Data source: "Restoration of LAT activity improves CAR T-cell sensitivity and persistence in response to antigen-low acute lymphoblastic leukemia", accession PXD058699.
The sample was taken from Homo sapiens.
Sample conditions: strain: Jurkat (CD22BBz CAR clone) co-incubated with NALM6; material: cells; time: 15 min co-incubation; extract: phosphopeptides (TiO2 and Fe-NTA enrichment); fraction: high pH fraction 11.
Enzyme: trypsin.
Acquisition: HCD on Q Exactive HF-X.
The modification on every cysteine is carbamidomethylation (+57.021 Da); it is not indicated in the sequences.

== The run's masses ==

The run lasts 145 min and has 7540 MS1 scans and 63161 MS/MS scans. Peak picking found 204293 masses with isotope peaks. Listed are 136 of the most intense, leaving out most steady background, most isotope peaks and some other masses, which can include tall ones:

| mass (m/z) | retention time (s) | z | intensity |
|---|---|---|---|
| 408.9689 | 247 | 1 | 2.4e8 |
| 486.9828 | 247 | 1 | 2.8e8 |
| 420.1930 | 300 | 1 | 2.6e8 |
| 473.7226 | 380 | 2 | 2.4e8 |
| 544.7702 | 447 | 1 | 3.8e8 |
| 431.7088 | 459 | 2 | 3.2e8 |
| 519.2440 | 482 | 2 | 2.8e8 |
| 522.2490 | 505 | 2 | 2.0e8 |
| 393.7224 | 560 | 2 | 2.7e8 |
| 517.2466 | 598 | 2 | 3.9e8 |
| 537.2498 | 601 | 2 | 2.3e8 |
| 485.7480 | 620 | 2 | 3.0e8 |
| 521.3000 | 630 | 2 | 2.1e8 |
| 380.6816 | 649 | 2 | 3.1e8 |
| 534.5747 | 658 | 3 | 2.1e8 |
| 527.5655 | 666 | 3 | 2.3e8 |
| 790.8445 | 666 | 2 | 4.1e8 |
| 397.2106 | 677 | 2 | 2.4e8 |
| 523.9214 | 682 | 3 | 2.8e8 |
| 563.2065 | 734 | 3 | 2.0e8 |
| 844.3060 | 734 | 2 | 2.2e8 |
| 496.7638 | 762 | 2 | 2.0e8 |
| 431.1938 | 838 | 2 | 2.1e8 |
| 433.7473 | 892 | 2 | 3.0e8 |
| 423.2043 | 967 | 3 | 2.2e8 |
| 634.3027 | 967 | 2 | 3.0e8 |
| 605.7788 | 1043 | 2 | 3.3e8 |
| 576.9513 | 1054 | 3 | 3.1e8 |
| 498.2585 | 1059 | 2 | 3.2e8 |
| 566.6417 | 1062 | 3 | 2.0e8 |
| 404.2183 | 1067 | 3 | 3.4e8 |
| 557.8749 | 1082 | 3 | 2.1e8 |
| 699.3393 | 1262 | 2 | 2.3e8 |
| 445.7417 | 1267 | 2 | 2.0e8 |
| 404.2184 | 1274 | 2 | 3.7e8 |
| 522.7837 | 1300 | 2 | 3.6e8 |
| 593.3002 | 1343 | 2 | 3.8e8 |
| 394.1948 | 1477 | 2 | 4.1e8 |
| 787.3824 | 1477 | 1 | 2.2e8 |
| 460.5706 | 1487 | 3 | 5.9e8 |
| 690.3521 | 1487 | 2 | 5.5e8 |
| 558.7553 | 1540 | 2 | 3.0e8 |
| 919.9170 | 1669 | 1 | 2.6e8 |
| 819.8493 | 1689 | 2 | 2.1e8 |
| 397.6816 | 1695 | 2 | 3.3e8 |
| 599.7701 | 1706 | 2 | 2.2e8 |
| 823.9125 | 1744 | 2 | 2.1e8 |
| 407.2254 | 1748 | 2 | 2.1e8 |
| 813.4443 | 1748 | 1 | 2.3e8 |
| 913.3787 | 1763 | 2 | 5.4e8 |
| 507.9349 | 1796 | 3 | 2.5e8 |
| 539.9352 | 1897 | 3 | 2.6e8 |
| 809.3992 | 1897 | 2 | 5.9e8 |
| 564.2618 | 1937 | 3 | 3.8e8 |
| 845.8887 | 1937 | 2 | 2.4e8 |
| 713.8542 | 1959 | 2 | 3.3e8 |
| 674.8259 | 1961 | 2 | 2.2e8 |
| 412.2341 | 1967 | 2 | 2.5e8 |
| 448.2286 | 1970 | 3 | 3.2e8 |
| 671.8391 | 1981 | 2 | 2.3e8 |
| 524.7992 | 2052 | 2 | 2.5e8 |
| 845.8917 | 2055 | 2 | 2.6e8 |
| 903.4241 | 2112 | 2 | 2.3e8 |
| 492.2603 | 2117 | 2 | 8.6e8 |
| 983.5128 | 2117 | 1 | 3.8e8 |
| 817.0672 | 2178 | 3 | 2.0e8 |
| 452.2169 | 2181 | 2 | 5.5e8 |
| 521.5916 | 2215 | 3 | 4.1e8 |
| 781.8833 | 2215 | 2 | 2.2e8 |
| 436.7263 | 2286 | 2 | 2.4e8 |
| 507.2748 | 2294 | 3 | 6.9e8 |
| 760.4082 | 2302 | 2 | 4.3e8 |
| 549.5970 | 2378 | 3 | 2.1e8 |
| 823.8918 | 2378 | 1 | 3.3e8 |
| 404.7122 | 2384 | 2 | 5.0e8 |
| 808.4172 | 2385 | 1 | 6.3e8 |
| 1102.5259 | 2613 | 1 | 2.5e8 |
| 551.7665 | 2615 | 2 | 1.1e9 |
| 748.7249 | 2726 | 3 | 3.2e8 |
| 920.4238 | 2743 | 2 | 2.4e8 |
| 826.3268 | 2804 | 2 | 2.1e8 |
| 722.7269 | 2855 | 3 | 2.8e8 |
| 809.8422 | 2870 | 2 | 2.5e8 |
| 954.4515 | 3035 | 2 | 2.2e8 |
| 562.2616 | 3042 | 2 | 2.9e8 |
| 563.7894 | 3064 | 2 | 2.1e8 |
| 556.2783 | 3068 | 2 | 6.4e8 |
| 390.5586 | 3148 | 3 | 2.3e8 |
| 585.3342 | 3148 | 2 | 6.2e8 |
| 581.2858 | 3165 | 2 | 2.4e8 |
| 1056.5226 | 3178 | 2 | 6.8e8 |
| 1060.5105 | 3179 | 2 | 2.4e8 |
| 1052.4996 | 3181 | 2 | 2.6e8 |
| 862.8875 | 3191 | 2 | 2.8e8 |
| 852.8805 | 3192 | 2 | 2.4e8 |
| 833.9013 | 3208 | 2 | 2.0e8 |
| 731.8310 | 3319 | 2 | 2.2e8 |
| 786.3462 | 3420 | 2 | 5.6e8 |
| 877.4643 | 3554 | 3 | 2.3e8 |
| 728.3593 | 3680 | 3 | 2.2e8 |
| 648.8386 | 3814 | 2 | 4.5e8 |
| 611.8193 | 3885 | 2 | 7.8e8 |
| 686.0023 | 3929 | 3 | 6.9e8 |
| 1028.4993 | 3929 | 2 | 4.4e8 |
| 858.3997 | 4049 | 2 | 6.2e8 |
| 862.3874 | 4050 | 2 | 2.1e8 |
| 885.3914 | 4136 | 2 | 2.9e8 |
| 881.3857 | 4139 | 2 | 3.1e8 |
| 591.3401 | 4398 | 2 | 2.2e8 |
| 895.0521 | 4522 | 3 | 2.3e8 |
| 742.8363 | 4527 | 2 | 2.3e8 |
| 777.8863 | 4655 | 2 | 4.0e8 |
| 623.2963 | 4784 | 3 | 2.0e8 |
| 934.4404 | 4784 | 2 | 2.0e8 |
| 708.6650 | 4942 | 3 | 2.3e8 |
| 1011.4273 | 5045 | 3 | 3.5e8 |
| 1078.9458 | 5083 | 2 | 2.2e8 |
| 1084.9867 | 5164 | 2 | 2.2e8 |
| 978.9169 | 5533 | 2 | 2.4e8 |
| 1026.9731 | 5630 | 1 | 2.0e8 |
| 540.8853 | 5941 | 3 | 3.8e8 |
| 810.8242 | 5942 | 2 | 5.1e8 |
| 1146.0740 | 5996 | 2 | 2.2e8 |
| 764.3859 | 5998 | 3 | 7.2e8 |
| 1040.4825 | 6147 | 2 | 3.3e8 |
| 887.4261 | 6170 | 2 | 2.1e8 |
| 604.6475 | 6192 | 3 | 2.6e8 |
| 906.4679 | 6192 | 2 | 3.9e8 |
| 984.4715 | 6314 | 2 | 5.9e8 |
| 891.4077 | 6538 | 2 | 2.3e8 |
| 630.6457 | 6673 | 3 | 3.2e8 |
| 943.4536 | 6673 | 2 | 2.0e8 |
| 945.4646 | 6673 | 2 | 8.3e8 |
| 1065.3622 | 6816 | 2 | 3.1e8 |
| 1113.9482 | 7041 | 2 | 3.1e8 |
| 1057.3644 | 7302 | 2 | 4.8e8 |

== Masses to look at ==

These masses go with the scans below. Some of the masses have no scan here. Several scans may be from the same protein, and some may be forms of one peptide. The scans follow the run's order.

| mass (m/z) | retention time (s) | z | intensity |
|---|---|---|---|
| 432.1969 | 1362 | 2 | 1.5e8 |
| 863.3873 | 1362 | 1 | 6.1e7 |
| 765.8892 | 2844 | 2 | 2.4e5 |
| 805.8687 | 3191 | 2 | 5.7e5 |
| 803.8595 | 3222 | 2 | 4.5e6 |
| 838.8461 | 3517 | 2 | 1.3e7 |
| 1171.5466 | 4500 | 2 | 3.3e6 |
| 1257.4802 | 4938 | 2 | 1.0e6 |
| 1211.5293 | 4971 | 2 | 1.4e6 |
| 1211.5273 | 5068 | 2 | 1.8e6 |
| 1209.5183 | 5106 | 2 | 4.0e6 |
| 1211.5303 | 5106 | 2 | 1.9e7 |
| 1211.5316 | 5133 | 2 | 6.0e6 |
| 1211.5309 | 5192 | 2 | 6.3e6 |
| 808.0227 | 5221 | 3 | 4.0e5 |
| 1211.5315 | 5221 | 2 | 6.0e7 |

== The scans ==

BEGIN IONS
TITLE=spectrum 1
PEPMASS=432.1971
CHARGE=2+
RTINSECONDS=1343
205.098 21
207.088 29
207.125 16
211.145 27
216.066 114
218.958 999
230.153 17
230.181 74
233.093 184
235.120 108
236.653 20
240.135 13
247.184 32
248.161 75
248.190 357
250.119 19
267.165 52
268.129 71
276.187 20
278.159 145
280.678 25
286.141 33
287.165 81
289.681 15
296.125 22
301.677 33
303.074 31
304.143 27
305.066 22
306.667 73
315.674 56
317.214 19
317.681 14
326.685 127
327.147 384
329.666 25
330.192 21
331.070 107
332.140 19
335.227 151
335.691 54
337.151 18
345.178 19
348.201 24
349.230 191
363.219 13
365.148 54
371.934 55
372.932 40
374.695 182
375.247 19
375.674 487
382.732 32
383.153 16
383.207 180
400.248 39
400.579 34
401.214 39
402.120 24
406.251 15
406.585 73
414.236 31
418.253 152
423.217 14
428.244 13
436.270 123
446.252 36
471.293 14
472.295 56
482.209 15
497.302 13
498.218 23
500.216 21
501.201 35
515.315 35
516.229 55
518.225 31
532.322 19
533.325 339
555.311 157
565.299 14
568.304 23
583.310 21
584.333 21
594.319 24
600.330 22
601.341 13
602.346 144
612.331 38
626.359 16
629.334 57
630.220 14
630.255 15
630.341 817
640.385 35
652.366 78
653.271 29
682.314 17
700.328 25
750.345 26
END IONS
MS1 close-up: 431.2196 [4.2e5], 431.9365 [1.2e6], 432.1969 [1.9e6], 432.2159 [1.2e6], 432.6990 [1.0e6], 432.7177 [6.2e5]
Explained peaks: 248.190 y2 +PK(+4); 335.227 y3 +S; 436.270 y4 +T; 533.325 y5 +P; 267.165 y5²⁺; 700.328 y6 +S(ph); 331.070 b2 +YS(ph); 230.181 y2-H2O; 317.214 y3-H2O; 515.315 y5-H2O; 602.346 y6-H3PO4; 682.314 y6-H2O; 301.677 y6-H3PO4²⁺; 233.093 b2-H3PO4; 518.225 b5-H3PO4; 303.074 a2; 383.207 parent-H3PO4²⁺; 268.129 int(PTS-H2O); 286.141 int(PTS)
Top hit: YS(ph)PTSPK(+4) (0.99)
From: DNA-directed RNA polymerase II subunit RPB1 (POLR2A, P24928)

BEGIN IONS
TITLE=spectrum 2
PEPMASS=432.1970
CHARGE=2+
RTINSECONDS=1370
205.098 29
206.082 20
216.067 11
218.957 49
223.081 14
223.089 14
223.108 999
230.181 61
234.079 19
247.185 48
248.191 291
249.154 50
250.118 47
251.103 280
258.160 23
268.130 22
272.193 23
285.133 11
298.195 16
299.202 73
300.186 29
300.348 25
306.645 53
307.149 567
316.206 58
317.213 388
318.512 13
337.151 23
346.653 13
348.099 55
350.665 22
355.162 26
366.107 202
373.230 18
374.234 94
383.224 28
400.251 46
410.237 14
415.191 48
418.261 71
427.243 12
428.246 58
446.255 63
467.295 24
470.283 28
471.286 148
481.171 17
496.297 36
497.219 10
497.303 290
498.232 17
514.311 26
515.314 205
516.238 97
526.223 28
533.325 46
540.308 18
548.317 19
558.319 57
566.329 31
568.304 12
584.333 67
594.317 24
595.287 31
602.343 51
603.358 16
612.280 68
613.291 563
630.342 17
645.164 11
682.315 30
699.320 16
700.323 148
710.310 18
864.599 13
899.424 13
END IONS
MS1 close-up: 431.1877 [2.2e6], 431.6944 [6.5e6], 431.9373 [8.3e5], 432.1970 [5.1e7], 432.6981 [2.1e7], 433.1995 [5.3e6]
Explained peaks: 248.191 y2 +PK(+4); 415.191 y3 +S(ph); 516.238 y4 +T; 613.291 y5 +P; 307.149 y5²⁺; 700.323 y6 +S; 350.665 y6²⁺; 251.103 b2 +YS; 230.181 y2-H2O; 317.213 y3-H3PO4; 418.261 y4-H3PO4; 498.232 y4-H2O; 515.314 y5-H3PO4; 258.160 y5-H3PO4²⁺; 602.343 y6-H3PO4; 682.315 y6-H2O; 223.108 a2; 348.099 int(PTS(ph)-H2O); 366.107 int(PTS(ph))
Top hit: YSPTS(ph)PK(+4) (0.99)
From: DNA-directed RNA polymerase II subunit RPB1 (POLR2A, P24928)

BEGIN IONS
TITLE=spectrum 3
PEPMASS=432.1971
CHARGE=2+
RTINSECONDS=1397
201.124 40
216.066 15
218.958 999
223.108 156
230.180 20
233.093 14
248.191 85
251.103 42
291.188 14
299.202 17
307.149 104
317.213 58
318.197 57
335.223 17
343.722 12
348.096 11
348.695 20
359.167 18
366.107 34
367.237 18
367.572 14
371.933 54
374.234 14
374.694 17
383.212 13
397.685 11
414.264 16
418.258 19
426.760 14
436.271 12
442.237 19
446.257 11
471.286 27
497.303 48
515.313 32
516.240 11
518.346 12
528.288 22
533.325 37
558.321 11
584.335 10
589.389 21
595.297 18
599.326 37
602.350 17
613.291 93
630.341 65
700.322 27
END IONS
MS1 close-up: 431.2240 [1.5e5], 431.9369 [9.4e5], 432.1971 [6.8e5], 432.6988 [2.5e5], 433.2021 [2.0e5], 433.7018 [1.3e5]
Same precursor as scan 2 and at about the same time. Shared peaks include scan 2's b2, y2, y4, y5, y5²⁺ and y6.
Explained peaks: 248.191 y2 +PK(+4); 516.240 y4 +TS(ph); 613.291 y5 +P; 307.149 y5²⁺; 700.322 y6 +S; 251.103 b2 +YS; 230.180 y2-H2O; 317.213 y3-H3PO4; 418.258 y4-H3PO4; 515.313 y5-H3PO4; 602.350 y6-H3PO4; 233.093 b2-H2O; 223.108 a2; 383.212 parent-H3PO4²⁺; 348.096 int(PTS(ph)-H2O); 366.107 int(PTS(ph))
Top hit: YSPTS(ph)PK(+4) (0.50); or YSPT(ph)SPK(+4) (0.35); or YS(ph)PTSPK(+4) (0.10)
Localization is not certain.
From: DNA-directed RNA polymerase II subunit RPB1 (POLR2A, P24928)

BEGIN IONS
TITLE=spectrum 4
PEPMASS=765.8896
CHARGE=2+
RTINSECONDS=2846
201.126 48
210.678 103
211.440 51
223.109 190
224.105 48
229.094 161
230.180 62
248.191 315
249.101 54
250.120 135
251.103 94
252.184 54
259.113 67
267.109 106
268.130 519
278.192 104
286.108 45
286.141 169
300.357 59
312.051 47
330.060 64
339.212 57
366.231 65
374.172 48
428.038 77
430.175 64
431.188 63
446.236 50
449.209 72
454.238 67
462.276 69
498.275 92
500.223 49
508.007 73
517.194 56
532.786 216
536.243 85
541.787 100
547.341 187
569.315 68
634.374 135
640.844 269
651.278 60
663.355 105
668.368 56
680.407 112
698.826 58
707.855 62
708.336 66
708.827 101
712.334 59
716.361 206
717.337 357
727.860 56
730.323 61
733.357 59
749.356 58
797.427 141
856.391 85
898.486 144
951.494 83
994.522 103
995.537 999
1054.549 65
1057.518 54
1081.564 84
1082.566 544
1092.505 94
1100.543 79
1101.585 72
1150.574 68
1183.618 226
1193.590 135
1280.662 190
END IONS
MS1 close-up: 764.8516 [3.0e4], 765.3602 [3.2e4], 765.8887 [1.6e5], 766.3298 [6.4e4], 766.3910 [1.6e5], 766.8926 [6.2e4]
Explained peaks: 248.191 y2 +PK(+4); 547.341 y5 +PTT; 634.374 y6 +S; 797.427 y7 +Y; 898.486 y8 +T; 995.537 y9 +P; 498.275 y9²⁺; 1082.566 y10 +S; 541.787 y10²⁺; 1183.618 y11 +T; 1280.662 y12 +P; 640.844 y12²⁺; 251.103 b2 +YS; 449.209 b4 +PT; 536.243 b5 +S; 230.180 y2-H2O; 532.786 y10-H2O²⁺; 431.188 b4-H2O; 223.109 a2; 268.130 int(SPT-H2O); 286.141 int(SPT)
Top hit: YSPTSPTYSPTTPK(+4) (0.99)
From: DNA-directed RNA polymerase II subunit RPB1 (POLR2A, P24928)

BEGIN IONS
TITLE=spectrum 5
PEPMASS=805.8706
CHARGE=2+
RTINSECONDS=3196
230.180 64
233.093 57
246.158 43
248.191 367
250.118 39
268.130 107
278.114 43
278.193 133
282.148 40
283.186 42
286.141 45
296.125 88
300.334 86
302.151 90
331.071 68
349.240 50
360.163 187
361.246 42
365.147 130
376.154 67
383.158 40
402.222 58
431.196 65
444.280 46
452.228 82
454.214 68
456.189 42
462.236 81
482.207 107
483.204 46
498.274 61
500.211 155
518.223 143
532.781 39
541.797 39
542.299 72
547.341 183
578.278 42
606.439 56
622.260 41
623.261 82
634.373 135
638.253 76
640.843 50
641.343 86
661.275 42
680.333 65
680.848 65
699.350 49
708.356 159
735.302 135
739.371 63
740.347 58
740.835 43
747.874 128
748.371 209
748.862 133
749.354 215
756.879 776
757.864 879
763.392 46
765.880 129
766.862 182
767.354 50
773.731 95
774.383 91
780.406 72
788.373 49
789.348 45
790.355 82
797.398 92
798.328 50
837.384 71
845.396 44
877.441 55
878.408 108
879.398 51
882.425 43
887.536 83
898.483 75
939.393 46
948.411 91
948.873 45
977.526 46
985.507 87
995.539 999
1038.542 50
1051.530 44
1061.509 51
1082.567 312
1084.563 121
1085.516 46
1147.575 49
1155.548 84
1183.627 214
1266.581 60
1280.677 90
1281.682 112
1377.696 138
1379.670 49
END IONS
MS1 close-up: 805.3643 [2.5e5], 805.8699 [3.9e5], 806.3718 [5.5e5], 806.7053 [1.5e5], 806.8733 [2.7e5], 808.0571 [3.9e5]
Against scan 4, this peptide measures about 79.96 Da heavier. Shared peaks include that scan's y8, y9, y9²⁺, y10, y10²⁺, y11, y12 and y12²⁺. Shifted by that mass: that scan's b2 to 331.071.
Explained peaks: 248.191 y2 +PK(+4); 349.240 y3 +T; 547.341 y5 +PT; 634.373 y6 +S; 898.483 y8 +TY; 995.539 y9 +P; 498.274 y9²⁺; 1082.567 y10 +S; 541.797 y10²⁺; 1183.627 y11 +T; 1280.677 y12 +P; 640.843 y12²⁺; 331.071 b2 +YS(ph); 230.180 y2-H2O; 780.406 y7-NH3; 977.526 y9-H2O; 532.781 y10-H2O²⁺; 233.093 b2-H3PO4; 431.196 b4-H3PO4; 518.223 b5-H3PO4; 879.398 b8-H3PO4; 756.879 parent-H3PO4²⁺; 268.130 int(PTS-H2O); 286.141 int(PTS); 1281.682 y12 13C
Top hit: YS(ph)PTSPTYSPTTPK(+4) (0.99)
From: DNA-directed RNA polymerase II subunit RPB1 (POLR2A, P24928)

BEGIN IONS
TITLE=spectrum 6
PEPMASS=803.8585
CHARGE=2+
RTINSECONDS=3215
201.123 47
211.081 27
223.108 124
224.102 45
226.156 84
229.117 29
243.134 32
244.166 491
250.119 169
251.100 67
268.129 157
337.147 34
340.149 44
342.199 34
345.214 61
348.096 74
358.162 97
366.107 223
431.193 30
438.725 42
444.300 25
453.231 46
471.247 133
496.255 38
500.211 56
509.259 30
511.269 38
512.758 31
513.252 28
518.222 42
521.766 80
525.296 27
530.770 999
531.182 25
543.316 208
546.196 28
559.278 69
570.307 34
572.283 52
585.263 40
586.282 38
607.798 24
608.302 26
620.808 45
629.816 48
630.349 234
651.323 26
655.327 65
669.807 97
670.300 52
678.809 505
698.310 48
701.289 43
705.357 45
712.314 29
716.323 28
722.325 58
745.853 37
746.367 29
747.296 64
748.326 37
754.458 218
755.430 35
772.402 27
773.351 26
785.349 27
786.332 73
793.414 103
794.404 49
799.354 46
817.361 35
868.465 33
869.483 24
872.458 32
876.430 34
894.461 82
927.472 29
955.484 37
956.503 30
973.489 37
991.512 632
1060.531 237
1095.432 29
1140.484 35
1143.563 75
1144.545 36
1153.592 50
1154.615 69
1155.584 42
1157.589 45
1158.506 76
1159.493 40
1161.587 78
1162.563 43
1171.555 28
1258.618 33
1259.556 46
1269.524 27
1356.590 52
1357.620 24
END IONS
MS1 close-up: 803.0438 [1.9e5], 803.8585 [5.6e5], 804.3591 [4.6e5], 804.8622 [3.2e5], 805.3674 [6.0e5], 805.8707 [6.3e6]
Against scan 5, the neutral mass is about 4.02 Da lighter. Shifted by that mass: that scan's y2 to 244.166, y3 to 345.214, y5 to 543.316, y6 to 630.349, y8 to 894.461.
Explained peaks: 244.166 y2 +PK; 345.214 y3 +T; 543.316 y5 +PT; 630.349 y6 +S; 793.414 y7 +Y; 894.461 y8 +T; 991.512 y9 +P; 496.255 y9²⁺; 1158.506 y10 +S(ph); 1259.556 y11 +T; 1356.590 y12 +P; 678.809 y12²⁺; 722.325 y13²⁺ +S; 251.100 b2 +YS; 226.156 y2-H2O; 525.296 y5-H2O; 438.725 y8-H2O²⁺; 973.489 y9-H2O; 1060.531 y10-H3PO4; 1140.484 y10-H2O; 530.770 y10-H3PO4²⁺; 1161.587 y11-H3PO4; 1258.618 y12-H3PO4; 629.816 y12-H3PO4²⁺; 669.807 y12-H2O²⁺; 670.300 y12-NH3²⁺; 431.193 b4-H2O; 518.222 b5-H3PO4; 716.323 b7-H3PO4; 223.108 a2; 348.096 int(PTS(ph)-H2O); 366.107 int(PTS(ph))
Top hit: YSPTS(ph)PTYSPTTPK (0.99)
From: DNA-directed RNA polymerase II subunit RPB1 (POLR2A, P24928)

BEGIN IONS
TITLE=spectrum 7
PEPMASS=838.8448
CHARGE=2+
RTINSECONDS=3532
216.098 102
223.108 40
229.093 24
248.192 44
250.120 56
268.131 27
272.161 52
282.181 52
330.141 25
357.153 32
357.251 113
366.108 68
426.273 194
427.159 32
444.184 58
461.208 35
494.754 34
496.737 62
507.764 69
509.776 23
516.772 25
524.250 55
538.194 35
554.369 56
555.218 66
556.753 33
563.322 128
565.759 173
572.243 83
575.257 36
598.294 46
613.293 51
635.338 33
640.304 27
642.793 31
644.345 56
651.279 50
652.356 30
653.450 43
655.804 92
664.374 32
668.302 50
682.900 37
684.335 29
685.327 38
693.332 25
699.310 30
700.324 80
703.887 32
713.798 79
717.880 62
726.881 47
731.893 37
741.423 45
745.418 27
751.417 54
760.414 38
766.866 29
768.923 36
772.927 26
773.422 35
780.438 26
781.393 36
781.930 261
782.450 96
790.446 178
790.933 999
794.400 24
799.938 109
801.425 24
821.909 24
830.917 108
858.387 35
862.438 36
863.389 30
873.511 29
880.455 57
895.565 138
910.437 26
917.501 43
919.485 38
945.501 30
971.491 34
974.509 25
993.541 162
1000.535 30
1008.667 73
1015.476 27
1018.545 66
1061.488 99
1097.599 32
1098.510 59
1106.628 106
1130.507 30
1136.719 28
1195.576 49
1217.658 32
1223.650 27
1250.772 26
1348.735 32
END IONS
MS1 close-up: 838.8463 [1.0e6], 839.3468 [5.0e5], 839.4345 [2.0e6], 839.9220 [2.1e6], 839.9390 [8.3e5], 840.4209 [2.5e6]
Explained peaks: 248.192 y2 +PK(+4); 613.293 y5 +PTS(ph); 700.324 y6 +S; 863.389 y7 +Y; 1061.488 y9 +PT; 713.798 y12²⁺ +PTS(ph); 1130.507 y10-H3PO4; 565.759 y10-H3PO4²⁺; 223.108 a2
Top hit: YSPTS(ph)PTYSPTS(ph)PK(+4) (0.35)
From: DNA-directed RNA polymerase II subunit RPB1 (POLR2A, P24928), if the peptide is right

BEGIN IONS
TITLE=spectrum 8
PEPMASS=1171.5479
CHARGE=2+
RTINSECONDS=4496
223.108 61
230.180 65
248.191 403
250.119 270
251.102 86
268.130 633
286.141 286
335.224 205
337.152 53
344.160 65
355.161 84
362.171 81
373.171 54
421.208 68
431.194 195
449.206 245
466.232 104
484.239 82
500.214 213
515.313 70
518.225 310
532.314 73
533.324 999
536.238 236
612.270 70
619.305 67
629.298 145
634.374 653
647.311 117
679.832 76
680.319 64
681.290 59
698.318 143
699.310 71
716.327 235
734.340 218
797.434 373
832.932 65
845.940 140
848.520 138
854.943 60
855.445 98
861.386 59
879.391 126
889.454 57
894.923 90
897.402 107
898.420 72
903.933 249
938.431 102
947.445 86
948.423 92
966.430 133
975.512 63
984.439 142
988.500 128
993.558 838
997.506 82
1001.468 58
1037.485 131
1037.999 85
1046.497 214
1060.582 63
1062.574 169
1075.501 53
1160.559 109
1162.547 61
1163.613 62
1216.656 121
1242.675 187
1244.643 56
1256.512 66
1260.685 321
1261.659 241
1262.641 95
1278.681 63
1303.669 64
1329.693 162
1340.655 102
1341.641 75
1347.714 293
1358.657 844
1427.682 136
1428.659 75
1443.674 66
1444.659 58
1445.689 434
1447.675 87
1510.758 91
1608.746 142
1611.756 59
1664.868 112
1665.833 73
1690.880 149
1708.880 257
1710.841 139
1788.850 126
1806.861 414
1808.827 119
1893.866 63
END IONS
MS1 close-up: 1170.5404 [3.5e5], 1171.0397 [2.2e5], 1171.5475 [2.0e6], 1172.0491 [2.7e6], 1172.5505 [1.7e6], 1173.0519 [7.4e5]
Explained peaks: 248.191 y2 +PK(+4); 335.224 y3 +S; 533.324 y5 +PT; 634.374 y6 +T; 797.434 y7 +Y; 993.558 y9 +PV; 1160.559 y10 +S(ph); 1358.657 y12 +PT; 679.832 y12²⁺; 1445.689 y13 +S; 1608.746 y14 +Y; 1806.861 y16 +PT; 903.933 y16²⁺; 1893.866 y17 +S; 947.445 y17²⁺; 1046.497 y19²⁺ +PT; 251.102 b2 +YS; 449.206 b4 +PT; 536.238 b5 +S; 734.340 b7 +PT; 897.402 b8 +Y; 984.439 b9 +S; 230.180 y2-H2O; 515.313 y5-H2O; 1062.574 y10-H3PO4; 1260.685 y12-H3PO4; 1340.655 y12-H2O; 1341.641 y12-NH3; 1347.714 y13-H3PO4; 1427.682 y13-H2O; 1428.659 y13-NH3; 1708.880 y16-H3PO4; 1788.850 y16-H2O; 854.943 y16-H3PO4²⁺; 894.923 y16-H2O²⁺; 938.431 y17-H2O²⁺; 997.506 y19-H3PO4²⁺; 1037.485 y19-H2O²⁺; 431.194 b4-H2O; 518.225 b5-H2O; 716.327 b7-H2O; 879.391 b8-H2O; 966.430 b9-H2O; 1447.675 b14-H3PO4; 1808.827 b17-H3PO4; 223.108 a2; 421.208 a4; 1162.547 parent-H2O²⁺; 268.130 int(SPT-H2O); 286.141 int(SPT); 344.160 int(PTY-H2O); 362.171 int(PTY); 373.171 int(SPTS); 484.239 int(PTSPT); 855.445 y16-H3PO4²⁺ 13C
Top hit: YSPTSPTYSPTS(ph)PVYTPTSPK(+4) (0.99)
From: DNA-directed RNA polymerase II subunit RPB1 (POLR2A, P24928)

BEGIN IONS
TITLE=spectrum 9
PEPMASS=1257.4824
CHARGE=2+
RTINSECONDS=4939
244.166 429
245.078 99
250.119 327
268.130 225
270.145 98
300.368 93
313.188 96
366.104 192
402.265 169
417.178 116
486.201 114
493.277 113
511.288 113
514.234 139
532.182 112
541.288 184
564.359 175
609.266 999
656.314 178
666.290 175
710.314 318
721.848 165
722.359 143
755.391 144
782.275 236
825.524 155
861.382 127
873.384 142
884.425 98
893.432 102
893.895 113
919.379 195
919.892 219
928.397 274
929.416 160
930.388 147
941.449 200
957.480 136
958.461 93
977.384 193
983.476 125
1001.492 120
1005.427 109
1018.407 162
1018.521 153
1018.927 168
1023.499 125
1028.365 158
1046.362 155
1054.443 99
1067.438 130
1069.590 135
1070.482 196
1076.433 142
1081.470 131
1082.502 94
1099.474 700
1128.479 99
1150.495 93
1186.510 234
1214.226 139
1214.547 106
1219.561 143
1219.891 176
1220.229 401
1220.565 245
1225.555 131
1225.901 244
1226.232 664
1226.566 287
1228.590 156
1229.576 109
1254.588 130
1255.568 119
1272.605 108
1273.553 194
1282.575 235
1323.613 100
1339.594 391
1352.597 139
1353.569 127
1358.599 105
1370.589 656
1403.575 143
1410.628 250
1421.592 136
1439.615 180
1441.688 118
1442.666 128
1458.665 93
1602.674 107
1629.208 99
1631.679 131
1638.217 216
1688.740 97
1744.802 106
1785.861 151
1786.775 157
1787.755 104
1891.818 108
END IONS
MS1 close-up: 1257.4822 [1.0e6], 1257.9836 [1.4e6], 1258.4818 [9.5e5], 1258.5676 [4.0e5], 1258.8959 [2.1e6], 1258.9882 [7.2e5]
Explained peaks: 244.166 y2 +PK; 609.266 y5 +PTS(ph); 710.314 y6 +T; 873.384 y7 +Y; 1099.474 y9 +PE; 1186.510 y10 +S; 1273.553 y11 +S; 1370.589 y12 +P; 313.188 y3-H3PO4; 511.288 y5-H3PO4; 1001.492 y9-H3PO4; 1081.470 y9-H2O; 1272.605 y12-H3PO4; 1352.597 y12-H2O; 1353.569 y12-NH3; 1439.615 y13-H3PO4; 1602.674 y14-H3PO4; 1786.775 y16-H3PO4; 893.895 y16-H3PO4²⁺; 1076.433 y19-H3PO4²⁺
Top hit: YTPT(ph)SPSYS(ph)PSSPEYTPTS(ph)PK (0.90); or YTPTS(ph)PSYS(ph)PSSPEYTPT(ph)SPK (0.05)
Localization is not certain.
From: DNA-directed RNA polymerase II subunit RPB1 (POLR2A, P24928)

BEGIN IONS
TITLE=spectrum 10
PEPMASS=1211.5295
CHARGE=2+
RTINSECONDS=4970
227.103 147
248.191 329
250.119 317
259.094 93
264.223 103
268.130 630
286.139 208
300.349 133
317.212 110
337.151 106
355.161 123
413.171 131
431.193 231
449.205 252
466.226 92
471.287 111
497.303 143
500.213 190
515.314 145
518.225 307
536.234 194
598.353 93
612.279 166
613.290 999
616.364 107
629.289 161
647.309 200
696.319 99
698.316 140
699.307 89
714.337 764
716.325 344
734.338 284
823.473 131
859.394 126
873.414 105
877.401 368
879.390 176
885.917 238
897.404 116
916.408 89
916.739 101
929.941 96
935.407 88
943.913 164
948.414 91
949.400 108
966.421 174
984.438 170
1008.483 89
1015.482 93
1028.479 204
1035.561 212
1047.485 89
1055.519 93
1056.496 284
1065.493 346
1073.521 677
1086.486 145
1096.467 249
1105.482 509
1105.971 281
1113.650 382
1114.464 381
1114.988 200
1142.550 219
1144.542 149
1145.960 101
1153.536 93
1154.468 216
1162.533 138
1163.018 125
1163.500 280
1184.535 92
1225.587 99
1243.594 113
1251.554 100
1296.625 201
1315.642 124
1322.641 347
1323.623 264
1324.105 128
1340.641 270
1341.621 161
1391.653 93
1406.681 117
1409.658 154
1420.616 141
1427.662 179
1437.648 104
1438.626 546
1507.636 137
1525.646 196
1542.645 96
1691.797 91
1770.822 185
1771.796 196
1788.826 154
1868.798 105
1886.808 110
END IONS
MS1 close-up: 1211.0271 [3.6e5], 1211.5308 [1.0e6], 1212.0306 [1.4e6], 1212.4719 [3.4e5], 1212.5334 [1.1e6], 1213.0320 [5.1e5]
Compared with scan 8, this peptide measures about 79.96 Da heavier. The peaks in common include scan 8's b4, b5, b7, b8, b9 and y2. Moved by the same mass: scan 8's y5 to 613.290, y6 to 714.337, y7 to 877.401, y9 to 1073.521, y12 to 1438.626.
Explained peaks: 248.191 y2 +PK(+4); 613.290 y5 +PTS(ph); 714.337 y6 +T; 877.401 y7 +Y; 1073.521 y9 +PV; 1438.626 y12 +PTS(ph); 1525.646 y13 +S; 1886.808 y16 +PTY; 943.913 y16²⁺; 1086.486 y19²⁺ +PTS; 449.205 b4; 536.234 b5 +S; 734.338 b7 +PT; 897.404 b8 +Y; 984.438 b9 +S; 317.212 y3-H3PO4; 515.314 y5-H3PO4; 616.364 y6-H3PO4; 696.319 y6-H2O; 859.394 y7-H2O; 1055.519 y9-H2O; 1056.496 y9-NH3; 1142.550 y10-H3PO4; 1243.594 y11-H3PO4; 1340.641 y12-H3PO4; 1420.616 y12-H2O; 1427.662 y13-H3PO4; 1507.636 y13-H2O; 1691.797 y15-H3PO4; 1788.826 y16-H3PO4; 1868.798 y16-H2O; 935.407 y16-NH3²⁺; 431.193 b4-H2O; 518.225 b5-H2O; 716.325 b7-H2O; 879.390 b8-H2O; 966.421 b9-H2O; 1251.554 b12-H3PO4; 1162.533 parent-H3PO4²⁺; 268.130 int(SPT-H2O); 286.139 int(SPT)
Top hit: YSPTSPTYSPTS(ph)PVYTPTS(ph)PK(+4) (0.95)
From: DNA-directed RNA polymerase II subunit RPB1 (POLR2A, P24928)

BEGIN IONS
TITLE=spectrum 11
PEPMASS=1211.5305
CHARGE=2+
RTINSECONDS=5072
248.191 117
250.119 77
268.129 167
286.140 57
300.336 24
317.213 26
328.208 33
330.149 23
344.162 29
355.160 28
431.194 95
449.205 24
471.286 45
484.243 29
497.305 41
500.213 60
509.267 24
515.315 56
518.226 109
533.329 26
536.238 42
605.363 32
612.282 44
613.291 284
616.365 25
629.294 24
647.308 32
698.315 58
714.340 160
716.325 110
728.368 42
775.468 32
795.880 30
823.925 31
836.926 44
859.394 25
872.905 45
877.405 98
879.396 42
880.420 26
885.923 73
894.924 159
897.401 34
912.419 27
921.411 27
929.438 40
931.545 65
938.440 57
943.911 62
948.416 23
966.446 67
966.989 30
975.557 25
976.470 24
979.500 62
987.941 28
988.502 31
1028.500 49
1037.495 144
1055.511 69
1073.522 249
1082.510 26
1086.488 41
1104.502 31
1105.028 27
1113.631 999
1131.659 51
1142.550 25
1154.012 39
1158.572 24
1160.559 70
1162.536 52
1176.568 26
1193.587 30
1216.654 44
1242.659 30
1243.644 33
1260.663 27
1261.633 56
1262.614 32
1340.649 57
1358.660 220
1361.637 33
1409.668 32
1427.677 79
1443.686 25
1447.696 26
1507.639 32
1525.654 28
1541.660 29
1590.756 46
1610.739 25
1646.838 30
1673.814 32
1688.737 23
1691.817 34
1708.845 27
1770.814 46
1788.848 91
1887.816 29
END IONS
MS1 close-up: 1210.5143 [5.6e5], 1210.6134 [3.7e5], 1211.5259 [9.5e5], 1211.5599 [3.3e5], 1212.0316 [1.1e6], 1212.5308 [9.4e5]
The same precursor as scan 10, but 2 min later. A modification may sit on another residue here, which would move the fragments between the two sites. Recurring here: scan 10's y2, y5, y6, y7, y9, y13, y16²⁺ and y19²⁺.
Explained peaks: 248.191 y2 +PK(+4); 613.291 y5 +PTS(ph); 714.340 y6 +T; 877.405 y7 +Y; 976.470 y8 +V; 1073.522 y9 +P; 1160.559 y10 +S; 1358.660 y12 +PT; 1525.654 y13 +S(ph); 1688.737 y14 +Y; 943.911 y16²⁺ +PT; 1086.488 y19²⁺ +PTS; 449.205 b4; 536.238 b5 +S; 897.401 b8 +PTY; 317.213 y3-H3PO4; 515.315 y5-H3PO4; 616.365 y6-H3PO4; 859.394 y7-H2O; 975.557 y9-H3PO4; 1055.511 y9-H2O; 1142.550 y10-H2O; 1340.649 y12-H2O; 1427.677 y13-H3PO4; 1507.639 y13-H2O; 1590.756 y14-H3PO4; 795.880 y14-H3PO4²⁺; 1788.848 y16-H3PO4; 894.924 y16-H3PO4²⁺; 938.440 y17-H3PO4²⁺; 1037.495 y19-H3PO4²⁺; 330.149 b3-H2O; 431.194 b4-H2O; 518.226 b5-H2O; 716.325 b7-H2O; 879.396 b8-H2O; 1610.739 b15-H3PO4; 1162.536 parent-H3PO4²⁺; 268.129 int(SPT-H2O); 286.140 int(SPT); 484.243 int(PTSPT); 647.308 int(PTSPTY)
Top hit: YSPTSPTYS(ph)PTSPVYTPTS(ph)PK(+4) (0.90); or YSPTSPTYS(ph)PTSPVYTPT(ph)SPK(+4) (0.05)
Localization is not certain.
From: DNA-directed RNA polymerase II subunit RPB1 (POLR2A, P24928)

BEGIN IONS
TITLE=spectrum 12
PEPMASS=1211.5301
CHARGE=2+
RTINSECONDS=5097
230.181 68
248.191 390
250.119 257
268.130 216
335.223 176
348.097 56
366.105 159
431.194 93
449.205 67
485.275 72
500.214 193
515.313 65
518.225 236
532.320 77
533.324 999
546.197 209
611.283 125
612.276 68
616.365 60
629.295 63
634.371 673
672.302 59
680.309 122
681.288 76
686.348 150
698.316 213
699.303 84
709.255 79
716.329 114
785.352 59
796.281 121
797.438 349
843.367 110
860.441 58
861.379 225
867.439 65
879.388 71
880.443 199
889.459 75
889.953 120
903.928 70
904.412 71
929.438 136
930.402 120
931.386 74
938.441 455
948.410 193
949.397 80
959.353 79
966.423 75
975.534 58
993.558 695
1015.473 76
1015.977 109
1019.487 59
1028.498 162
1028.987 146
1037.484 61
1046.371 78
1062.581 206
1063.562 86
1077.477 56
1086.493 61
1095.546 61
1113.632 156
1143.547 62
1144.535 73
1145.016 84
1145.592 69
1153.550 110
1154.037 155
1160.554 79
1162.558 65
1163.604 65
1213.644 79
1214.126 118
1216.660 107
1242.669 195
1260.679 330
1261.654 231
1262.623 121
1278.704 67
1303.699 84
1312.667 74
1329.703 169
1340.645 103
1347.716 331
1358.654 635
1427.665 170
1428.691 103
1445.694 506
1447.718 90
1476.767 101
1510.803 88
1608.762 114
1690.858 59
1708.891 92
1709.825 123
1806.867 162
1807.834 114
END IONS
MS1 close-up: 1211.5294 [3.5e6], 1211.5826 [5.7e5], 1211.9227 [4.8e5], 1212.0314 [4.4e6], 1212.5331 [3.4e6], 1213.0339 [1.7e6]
Same precursor as scan 11 and at about the same time. A modification may sit on another residue here, which would move the fragments between the two sites. Recurring here: scan 11's b4, y2, y10, y12 and y19²⁺.
Explained peaks: 248.191 y2 +PK(+4); 335.223 y3 +S; 533.324 y5 +PT; 634.371 y6 +T; 797.438 y7 +Y; 993.558 y9 +PV; 1160.554 y10 +S(ph); 1358.654 y12 +PT; 1445.694 y13 +S; 1608.762 y14 +Y; 1709.825 y15 +T; 1806.867 y16 +P; 903.928 y16²⁺; 1086.493 y19²⁺ +PTS(ph); 449.205 b4; 230.181 y2-H2O; 515.313 y5-H2O; 616.365 y6-H2O; 975.534 y9-H2O; 1062.581 y10-H3PO4; 1143.547 y10-NH3; 1260.679 y12-H3PO4; 1340.645 y12-H2O; 1347.716 y13-H3PO4; 1427.665 y13-H2O; 1708.891 y16-H3PO4; 938.441 y17-H3PO4²⁺; 1037.484 y19-H3PO4²⁺; 1077.477 y19-H2O²⁺; 431.194 b4-H2O; 518.225 b5-H3PO4; 716.329 b7-H3PO4; 879.388 b8-H3PO4; 959.353 b8-H2O; 966.423 b9-H3PO4; 348.097 int(PTS(ph)-H2O); 366.105 int(PTS(ph))
Top hit: YSPTS(ph)PTYSPTS(ph)PVYTPTSPK(+4) (0.98)
From: DNA-directed RNA polymerase II subunit RPB1 (POLR2A, P24928)

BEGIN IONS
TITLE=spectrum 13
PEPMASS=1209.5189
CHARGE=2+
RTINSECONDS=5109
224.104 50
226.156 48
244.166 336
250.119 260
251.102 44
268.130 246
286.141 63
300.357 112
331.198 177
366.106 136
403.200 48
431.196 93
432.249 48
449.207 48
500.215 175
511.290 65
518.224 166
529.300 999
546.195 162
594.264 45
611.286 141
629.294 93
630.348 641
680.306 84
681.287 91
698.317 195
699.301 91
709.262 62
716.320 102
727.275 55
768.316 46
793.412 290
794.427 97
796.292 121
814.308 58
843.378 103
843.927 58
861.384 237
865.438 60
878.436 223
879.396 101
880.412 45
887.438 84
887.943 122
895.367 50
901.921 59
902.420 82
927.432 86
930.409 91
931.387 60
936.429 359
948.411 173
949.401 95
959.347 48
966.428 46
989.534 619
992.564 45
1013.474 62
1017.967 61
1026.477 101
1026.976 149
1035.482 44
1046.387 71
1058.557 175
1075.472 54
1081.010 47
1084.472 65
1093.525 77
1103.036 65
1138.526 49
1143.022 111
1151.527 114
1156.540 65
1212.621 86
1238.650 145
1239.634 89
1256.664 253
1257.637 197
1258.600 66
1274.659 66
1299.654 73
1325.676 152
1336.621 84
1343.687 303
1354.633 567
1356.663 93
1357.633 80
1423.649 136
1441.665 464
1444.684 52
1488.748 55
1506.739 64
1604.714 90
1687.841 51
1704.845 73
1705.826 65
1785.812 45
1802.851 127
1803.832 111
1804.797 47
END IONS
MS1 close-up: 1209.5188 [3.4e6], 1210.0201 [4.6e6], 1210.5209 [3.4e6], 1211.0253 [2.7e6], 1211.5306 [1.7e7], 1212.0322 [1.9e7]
Relative to scan 10, the neutral mass is about 4.02 Da lighter. The peaks in common include scan 10's b4. Moved by the same mass, divided by the ion's charge: that scan's y2 to 244.166, y19²⁺ to 1084.472.
Explained peaks: 244.166 y2 +PK; 331.198 y3 +S; 432.249 y4 +T; 529.300 y5 +P; 630.348 y6 +T; 793.412 y7 +Y; 989.534 y9 +PV; 1156.540 y10 +S(ph); 629.294 y11²⁺ +T; 1354.633 y12 +P; 1441.665 y13 +S; 1604.714 y14 +Y; 1802.851 y16 +PT; 901.921 y16²⁺; 1084.472 y19²⁺ +PTS(ph); 251.102 b2 +YS; 449.207 b4 +PT; 814.308 b7 +S(ph)PT; 226.156 y2-H2O; 511.290 y5-H2O; 1058.557 y10-H3PO4; 1138.526 y10-H2O; 1256.664 y12-H3PO4; 1336.621 y12-H2O; 1343.687 y13-H3PO4; 1423.649 y13-H2O; 1506.739 y14-H3PO4; 1704.845 y16-H3PO4; 1785.812 y16-NH3; 936.429 y17-H3PO4²⁺; 1035.482 y19-H3PO4²⁺; 1075.472 y19-H2O²⁺; 431.196 b4-H2O; 518.224 b5-H3PO4; 716.320 b7-H3PO4; 796.292 b7-H2O; 879.396 b8-H3PO4; 966.428 b9-H3PO4; 1046.387 b9-H2O; 268.130 int(SPT-H2O); 286.141 int(SPT); 366.106 int(PTS(ph)); 727.275 int(PTS(ph)PTY); 902.420 y16²⁺ 13C
Top hit: YSPTS(ph)PTYSPTS(ph)PVYTPTSPK (0.98)
From: DNA-directed RNA polymerase II subunit RPB1 (POLR2A, P24928)

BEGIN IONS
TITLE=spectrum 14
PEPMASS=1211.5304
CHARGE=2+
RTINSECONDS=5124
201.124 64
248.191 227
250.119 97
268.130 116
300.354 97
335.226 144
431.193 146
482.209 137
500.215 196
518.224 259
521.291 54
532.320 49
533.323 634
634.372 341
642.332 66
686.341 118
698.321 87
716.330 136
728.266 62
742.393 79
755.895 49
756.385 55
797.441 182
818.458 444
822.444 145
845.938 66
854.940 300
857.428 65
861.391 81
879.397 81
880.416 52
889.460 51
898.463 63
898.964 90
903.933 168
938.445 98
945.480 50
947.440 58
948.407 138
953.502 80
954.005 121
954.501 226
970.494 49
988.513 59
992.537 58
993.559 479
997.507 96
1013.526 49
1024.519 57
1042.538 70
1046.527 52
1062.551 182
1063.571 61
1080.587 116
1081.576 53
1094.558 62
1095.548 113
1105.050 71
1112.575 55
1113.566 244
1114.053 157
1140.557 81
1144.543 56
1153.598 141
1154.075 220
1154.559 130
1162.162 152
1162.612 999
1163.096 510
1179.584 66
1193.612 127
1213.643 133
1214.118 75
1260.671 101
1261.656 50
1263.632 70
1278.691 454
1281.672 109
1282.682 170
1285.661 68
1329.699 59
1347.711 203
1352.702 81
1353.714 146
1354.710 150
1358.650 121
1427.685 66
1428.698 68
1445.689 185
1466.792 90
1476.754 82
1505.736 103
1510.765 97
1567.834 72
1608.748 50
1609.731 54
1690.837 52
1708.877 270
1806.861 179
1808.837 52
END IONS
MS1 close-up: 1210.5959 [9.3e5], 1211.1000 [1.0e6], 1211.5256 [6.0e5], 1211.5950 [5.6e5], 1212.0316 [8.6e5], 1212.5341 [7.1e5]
Same precursor as scan 12 and at about the same time. A modification may sit on another residue here, which would move the fragments between the two sites. The peaks in common include that scan's y5, y6, y7, y9, y13, y14, y16 and y16²⁺.
Explained peaks: 248.191 y2 +PK(+4); 335.226 y3 +S; 533.323 y5 +PT; 634.372 y6 +T; 797.441 y7 +Y; 993.559 y9 +PV; 1080.587 y10 +S; 1278.691 y12 +PT; 1445.689 y13 +S(ph); 1608.748 y14 +Y; 1806.861 y16 +PT; 903.933 y16²⁺; 947.440 y17²⁺ +S; 1063.571 y10-NH3; 1260.671 y12-H2O; 1261.656 y12-NH3; 1347.711 y13-H3PO4; 1427.685 y13-H2O; 1510.765 y14-H3PO4; 755.895 y14-H3PO4²⁺; 1708.877 y16-H3PO4; 854.940 y16-H3PO4²⁺; 898.463 y17-H3PO4²⁺; 938.445 y17-H2O²⁺; 997.507 y19-H3PO4²⁺; 431.193 b4-H3PO4; 518.224 b5-H3PO4; 716.330 b7-H3PO4; 879.397 b8-H3PO4; 898.964 y17-H3PO4²⁺ 13C; 1428.698 y13-H2O 13C
Top hit: YS(ph)PTSPTYS(ph)PTSPVYTPTSPK(+4) (0.95)
From: DNA-directed RNA polymerase II subunit RPB1 (POLR2A, P24928)

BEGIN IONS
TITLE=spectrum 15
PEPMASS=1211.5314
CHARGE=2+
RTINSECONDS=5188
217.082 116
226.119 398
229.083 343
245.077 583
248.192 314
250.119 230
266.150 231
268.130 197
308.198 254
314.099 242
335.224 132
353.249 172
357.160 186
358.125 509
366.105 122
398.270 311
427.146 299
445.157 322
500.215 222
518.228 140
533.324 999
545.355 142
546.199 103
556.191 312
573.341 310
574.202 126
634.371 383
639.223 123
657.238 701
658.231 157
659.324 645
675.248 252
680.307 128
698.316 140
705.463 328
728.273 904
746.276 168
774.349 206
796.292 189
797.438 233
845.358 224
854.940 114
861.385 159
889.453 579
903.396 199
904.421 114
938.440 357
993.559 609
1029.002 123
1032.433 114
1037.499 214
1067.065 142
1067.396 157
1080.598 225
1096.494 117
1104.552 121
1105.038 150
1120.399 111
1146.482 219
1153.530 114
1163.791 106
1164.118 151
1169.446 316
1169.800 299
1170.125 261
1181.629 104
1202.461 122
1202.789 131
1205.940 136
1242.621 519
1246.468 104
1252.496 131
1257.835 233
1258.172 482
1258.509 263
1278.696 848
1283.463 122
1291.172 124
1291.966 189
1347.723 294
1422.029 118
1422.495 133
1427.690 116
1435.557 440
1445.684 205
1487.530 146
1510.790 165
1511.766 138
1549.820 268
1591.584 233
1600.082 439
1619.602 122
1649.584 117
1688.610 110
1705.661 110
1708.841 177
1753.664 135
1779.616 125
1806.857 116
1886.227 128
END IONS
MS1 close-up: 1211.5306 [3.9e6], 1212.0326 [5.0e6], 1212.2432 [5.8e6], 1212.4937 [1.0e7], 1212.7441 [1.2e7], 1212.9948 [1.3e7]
The same precursor as scan 14. A modification may sit on another residue here, which would move the fragments between the two sites. Recurring here: that scan's y5, y6, y7, y9, y10, y12, y13 and y16.
Explained peaks: 248.192 y2 +PK(+4); 335.224 y3 +S; 533.324 y5 +PT; 634.371 y6 +T; 797.438 y7 +Y; 993.559 y9 +PV; 1080.598 y10 +S; 1181.629 y11 +T; 1278.696 y12 +P; 1445.684 y13 +S(ph); 1806.857 y16 +PTY; 1347.723 y13-H3PO4; 1427.690 y13-H2O; 1510.790 y14-H3PO4; 854.940 y16-H3PO4²⁺; 938.440 y17-H3PO4²⁺; 1037.499 y19-H3PO4²⁺; 518.228 b5-H3PO4; 796.292 b7-H2O; 366.105 int(PTS(ph))
Top hit: YSPTS(ph)PTYS(ph)PTSPVYTPTSPK(+4) (0.90)
From: DNA-directed RNA polymerase II subunit RPB1 (POLR2A, P24928)

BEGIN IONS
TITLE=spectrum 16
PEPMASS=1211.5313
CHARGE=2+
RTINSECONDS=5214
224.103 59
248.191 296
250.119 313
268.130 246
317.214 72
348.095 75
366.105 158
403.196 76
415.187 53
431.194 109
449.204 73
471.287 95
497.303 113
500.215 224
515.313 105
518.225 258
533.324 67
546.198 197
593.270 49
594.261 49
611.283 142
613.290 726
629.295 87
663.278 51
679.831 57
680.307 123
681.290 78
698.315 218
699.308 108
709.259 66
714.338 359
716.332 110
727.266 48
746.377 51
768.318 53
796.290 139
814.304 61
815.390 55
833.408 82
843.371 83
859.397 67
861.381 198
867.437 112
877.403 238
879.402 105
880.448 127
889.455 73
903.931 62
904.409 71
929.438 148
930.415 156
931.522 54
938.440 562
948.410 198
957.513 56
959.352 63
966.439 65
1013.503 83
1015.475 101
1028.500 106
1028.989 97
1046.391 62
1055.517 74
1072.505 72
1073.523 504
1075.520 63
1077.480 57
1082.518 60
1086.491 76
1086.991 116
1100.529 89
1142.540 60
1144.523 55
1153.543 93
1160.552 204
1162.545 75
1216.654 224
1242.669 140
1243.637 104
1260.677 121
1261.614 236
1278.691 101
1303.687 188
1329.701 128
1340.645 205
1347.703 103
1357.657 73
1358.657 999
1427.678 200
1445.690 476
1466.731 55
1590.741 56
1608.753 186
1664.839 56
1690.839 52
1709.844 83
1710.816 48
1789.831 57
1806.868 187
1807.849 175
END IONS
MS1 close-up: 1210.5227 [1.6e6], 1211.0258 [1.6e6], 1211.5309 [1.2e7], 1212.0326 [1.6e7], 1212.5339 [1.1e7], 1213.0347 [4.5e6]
The same precursor as scan 15 and at about the same time. A modification may sit on another residue here, which would move the fragments between the two sites. Shared peaks include that scan's y2, y13 and y16.
Explained peaks: 248.191 y2 +PK(+4); 415.187 y3 +S(ph); 613.290 y5 +PT; 714.338 y6 +T; 877.403 y7 +Y; 1073.523 y9 +PV; 1160.552 y10 +S; 1261.614 y11 +T; 1358.657 y12 +P; 679.831 y12²⁺; 1445.690 y13 +S; 1608.753 y14 +Y; 1806.868 y16 +PT; 903.931 y16²⁺; 449.204 b4; 814.304 b7 +S(ph)PT; 317.214 y3-H3PO4; 515.313 y5-H3PO4; 859.397 y7-H2O; 1055.517 y9-H2O; 1142.540 y10-H2O; 1260.677 y12-H3PO4; 1340.645 y12-H2O; 1347.703 y13-H3PO4; 1427.678 y13-H2O; 1590.741 y14-H2O; 1789.831 y16-NH3; 938.440 y17-H3PO4²⁺; 1077.480 y19-H2O²⁺; 431.194 b4-H2O; 518.225 b5-H3PO4; 716.332 b7-H3PO4; 796.290 b7-H2O; 959.352 b8-H2O; 1046.391 b9-H2O; 1162.545 parent-H3PO4²⁺; 348.095 int(PTS(ph)-H2O); 366.105 int(PTS(ph)); 727.266 int(PTS(ph)PTY)
Top hit: YSPTS(ph)PTYSPTSPVYTPTS(ph)PK(+4) (0.95)
From: DNA-directed RNA polymerase II subunit RPB1 (POLR2A, P24928)

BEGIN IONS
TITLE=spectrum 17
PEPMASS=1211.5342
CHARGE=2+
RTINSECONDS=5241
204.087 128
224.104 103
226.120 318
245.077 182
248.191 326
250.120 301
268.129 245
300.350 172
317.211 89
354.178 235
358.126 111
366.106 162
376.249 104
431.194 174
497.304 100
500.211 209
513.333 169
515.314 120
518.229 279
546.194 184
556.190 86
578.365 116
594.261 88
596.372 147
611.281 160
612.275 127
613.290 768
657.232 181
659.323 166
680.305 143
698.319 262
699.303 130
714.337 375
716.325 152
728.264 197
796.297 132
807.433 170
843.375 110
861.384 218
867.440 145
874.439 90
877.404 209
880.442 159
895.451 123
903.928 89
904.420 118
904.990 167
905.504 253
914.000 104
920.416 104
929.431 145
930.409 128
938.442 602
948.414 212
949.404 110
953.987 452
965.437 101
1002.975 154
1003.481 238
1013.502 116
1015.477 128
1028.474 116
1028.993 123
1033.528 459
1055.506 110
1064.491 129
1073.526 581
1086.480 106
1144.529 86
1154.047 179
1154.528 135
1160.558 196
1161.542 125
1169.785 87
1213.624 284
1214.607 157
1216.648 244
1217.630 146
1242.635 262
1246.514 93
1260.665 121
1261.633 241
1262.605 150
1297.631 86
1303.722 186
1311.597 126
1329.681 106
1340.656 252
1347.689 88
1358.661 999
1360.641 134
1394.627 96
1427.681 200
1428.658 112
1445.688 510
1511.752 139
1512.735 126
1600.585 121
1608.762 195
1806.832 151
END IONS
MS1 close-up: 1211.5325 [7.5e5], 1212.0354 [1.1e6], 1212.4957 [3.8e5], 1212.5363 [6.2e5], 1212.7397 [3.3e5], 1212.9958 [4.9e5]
Same precursor as scan 15. A modification may sit on another residue here, which would move the fragments between the two sites. The peaks in common include scan 15's y2, y13 and y16.
Explained peaks: 248.191 y2 +PK(+4); 613.290 y5 +PTS(ph); 714.337 y6 +T; 877.404 y7 +Y; 1073.526 y9 +PV; 1160.558 y10 +S; 1358.661 y12 +PT; 1445.688 y13 +S; 1608.762 y14 +Y; 1806.832 y16 +PT; 903.928 y16²⁺; 1086.480 y19²⁺ +PTS(ph); 317.211 y3-H3PO4; 515.314 y5-H3PO4; 1055.506 y9-H2O; 1260.665 y12-H3PO4; 1340.656 y12-H2O; 1427.681 y13-H2O; 1428.658 y13-NH3; 938.442 y17-H3PO4²⁺; 431.194 b4-H2O; 518.229 b5-H3PO4; 716.325 b7-H3PO4; 796.297 b7-H2O; 366.106 int(PTS(ph))
Top hit: YSPTS(ph)PTYSPTSPVYTPTS(ph)PK(+4) (0.90); or YSPT(ph)SPTYSPTSPVYTPTS(ph)PK(+4) (0.05)
Localization is not certain.
From: DNA-directed RNA polymerase II subunit RPB1 (POLR2A, P24928)

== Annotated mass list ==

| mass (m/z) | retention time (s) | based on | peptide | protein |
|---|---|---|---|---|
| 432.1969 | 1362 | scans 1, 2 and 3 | YS(ph)PTSPK(+4) | POLR2A |
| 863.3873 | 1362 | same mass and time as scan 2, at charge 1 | YSPTS(ph)PK(+4) | POLR2A |
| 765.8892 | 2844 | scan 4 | YSPTSPTYSPTTPK(+4) | POLR2A |
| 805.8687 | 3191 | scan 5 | YS(ph)PTSPTYSPTTPK(+4) | POLR2A |
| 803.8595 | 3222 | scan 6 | YSPTS(ph)PTYSPTTPK | POLR2A |
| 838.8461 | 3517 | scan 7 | YSPTS(ph)PTYSPTS(ph)PK(+4) (only a guess) | POLR2A, if the peptide is right |
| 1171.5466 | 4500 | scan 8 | YSPTSPTYSPTS(ph)PVYTPTSPK(+4) | POLR2A |
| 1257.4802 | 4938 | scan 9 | YTPT(ph)SPSYS(ph)PSSPEYTPTS(ph)PK (site uncertain) | POLR2A |
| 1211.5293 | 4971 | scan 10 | YSPTSPTYSPTS(ph)PVYTPTS(ph)PK(+4) | POLR2A |
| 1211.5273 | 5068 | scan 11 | YSPTSPTYS(ph)PTSPVYTPTS(ph)PK(+4) (site uncertain) | POLR2A |
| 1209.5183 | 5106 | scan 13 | YSPTS(ph)PTYSPTS(ph)PVYTPTSPK | POLR2A |
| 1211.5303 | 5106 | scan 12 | YSPTS(ph)PTYSPTS(ph)PVYTPTSPK(+4) | POLR2A |
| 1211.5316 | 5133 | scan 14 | YS(ph)PTSPTYS(ph)PTSPVYTPTSPK(+4) | POLR2A |
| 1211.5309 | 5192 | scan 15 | YSPTS(ph)PTYS(ph)PTSPVYTPTSPK(+4) | POLR2A |
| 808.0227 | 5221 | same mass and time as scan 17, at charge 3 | YSPTS(ph)PTYSPTSPVYTPTS(ph)PK(+4) (site uncertain) | POLR2A |
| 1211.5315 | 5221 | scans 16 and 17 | YSPTS(ph)PTYSPTSPVYTPTS(ph)PK(+4) | POLR2A |

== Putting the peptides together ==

- Scans 1, 2, 3, 4, 5, 6, 8, 9, 10, 11, 12, 13, 14, 15, 16 and 17: 4 peptides of DNA-directed RNA polymerase II subunit RPB1 (POLR2A, P24928). These scans cover residues 1839-1866 and 1874-1908 of its 1970 residues. Scan 7 may belong here too.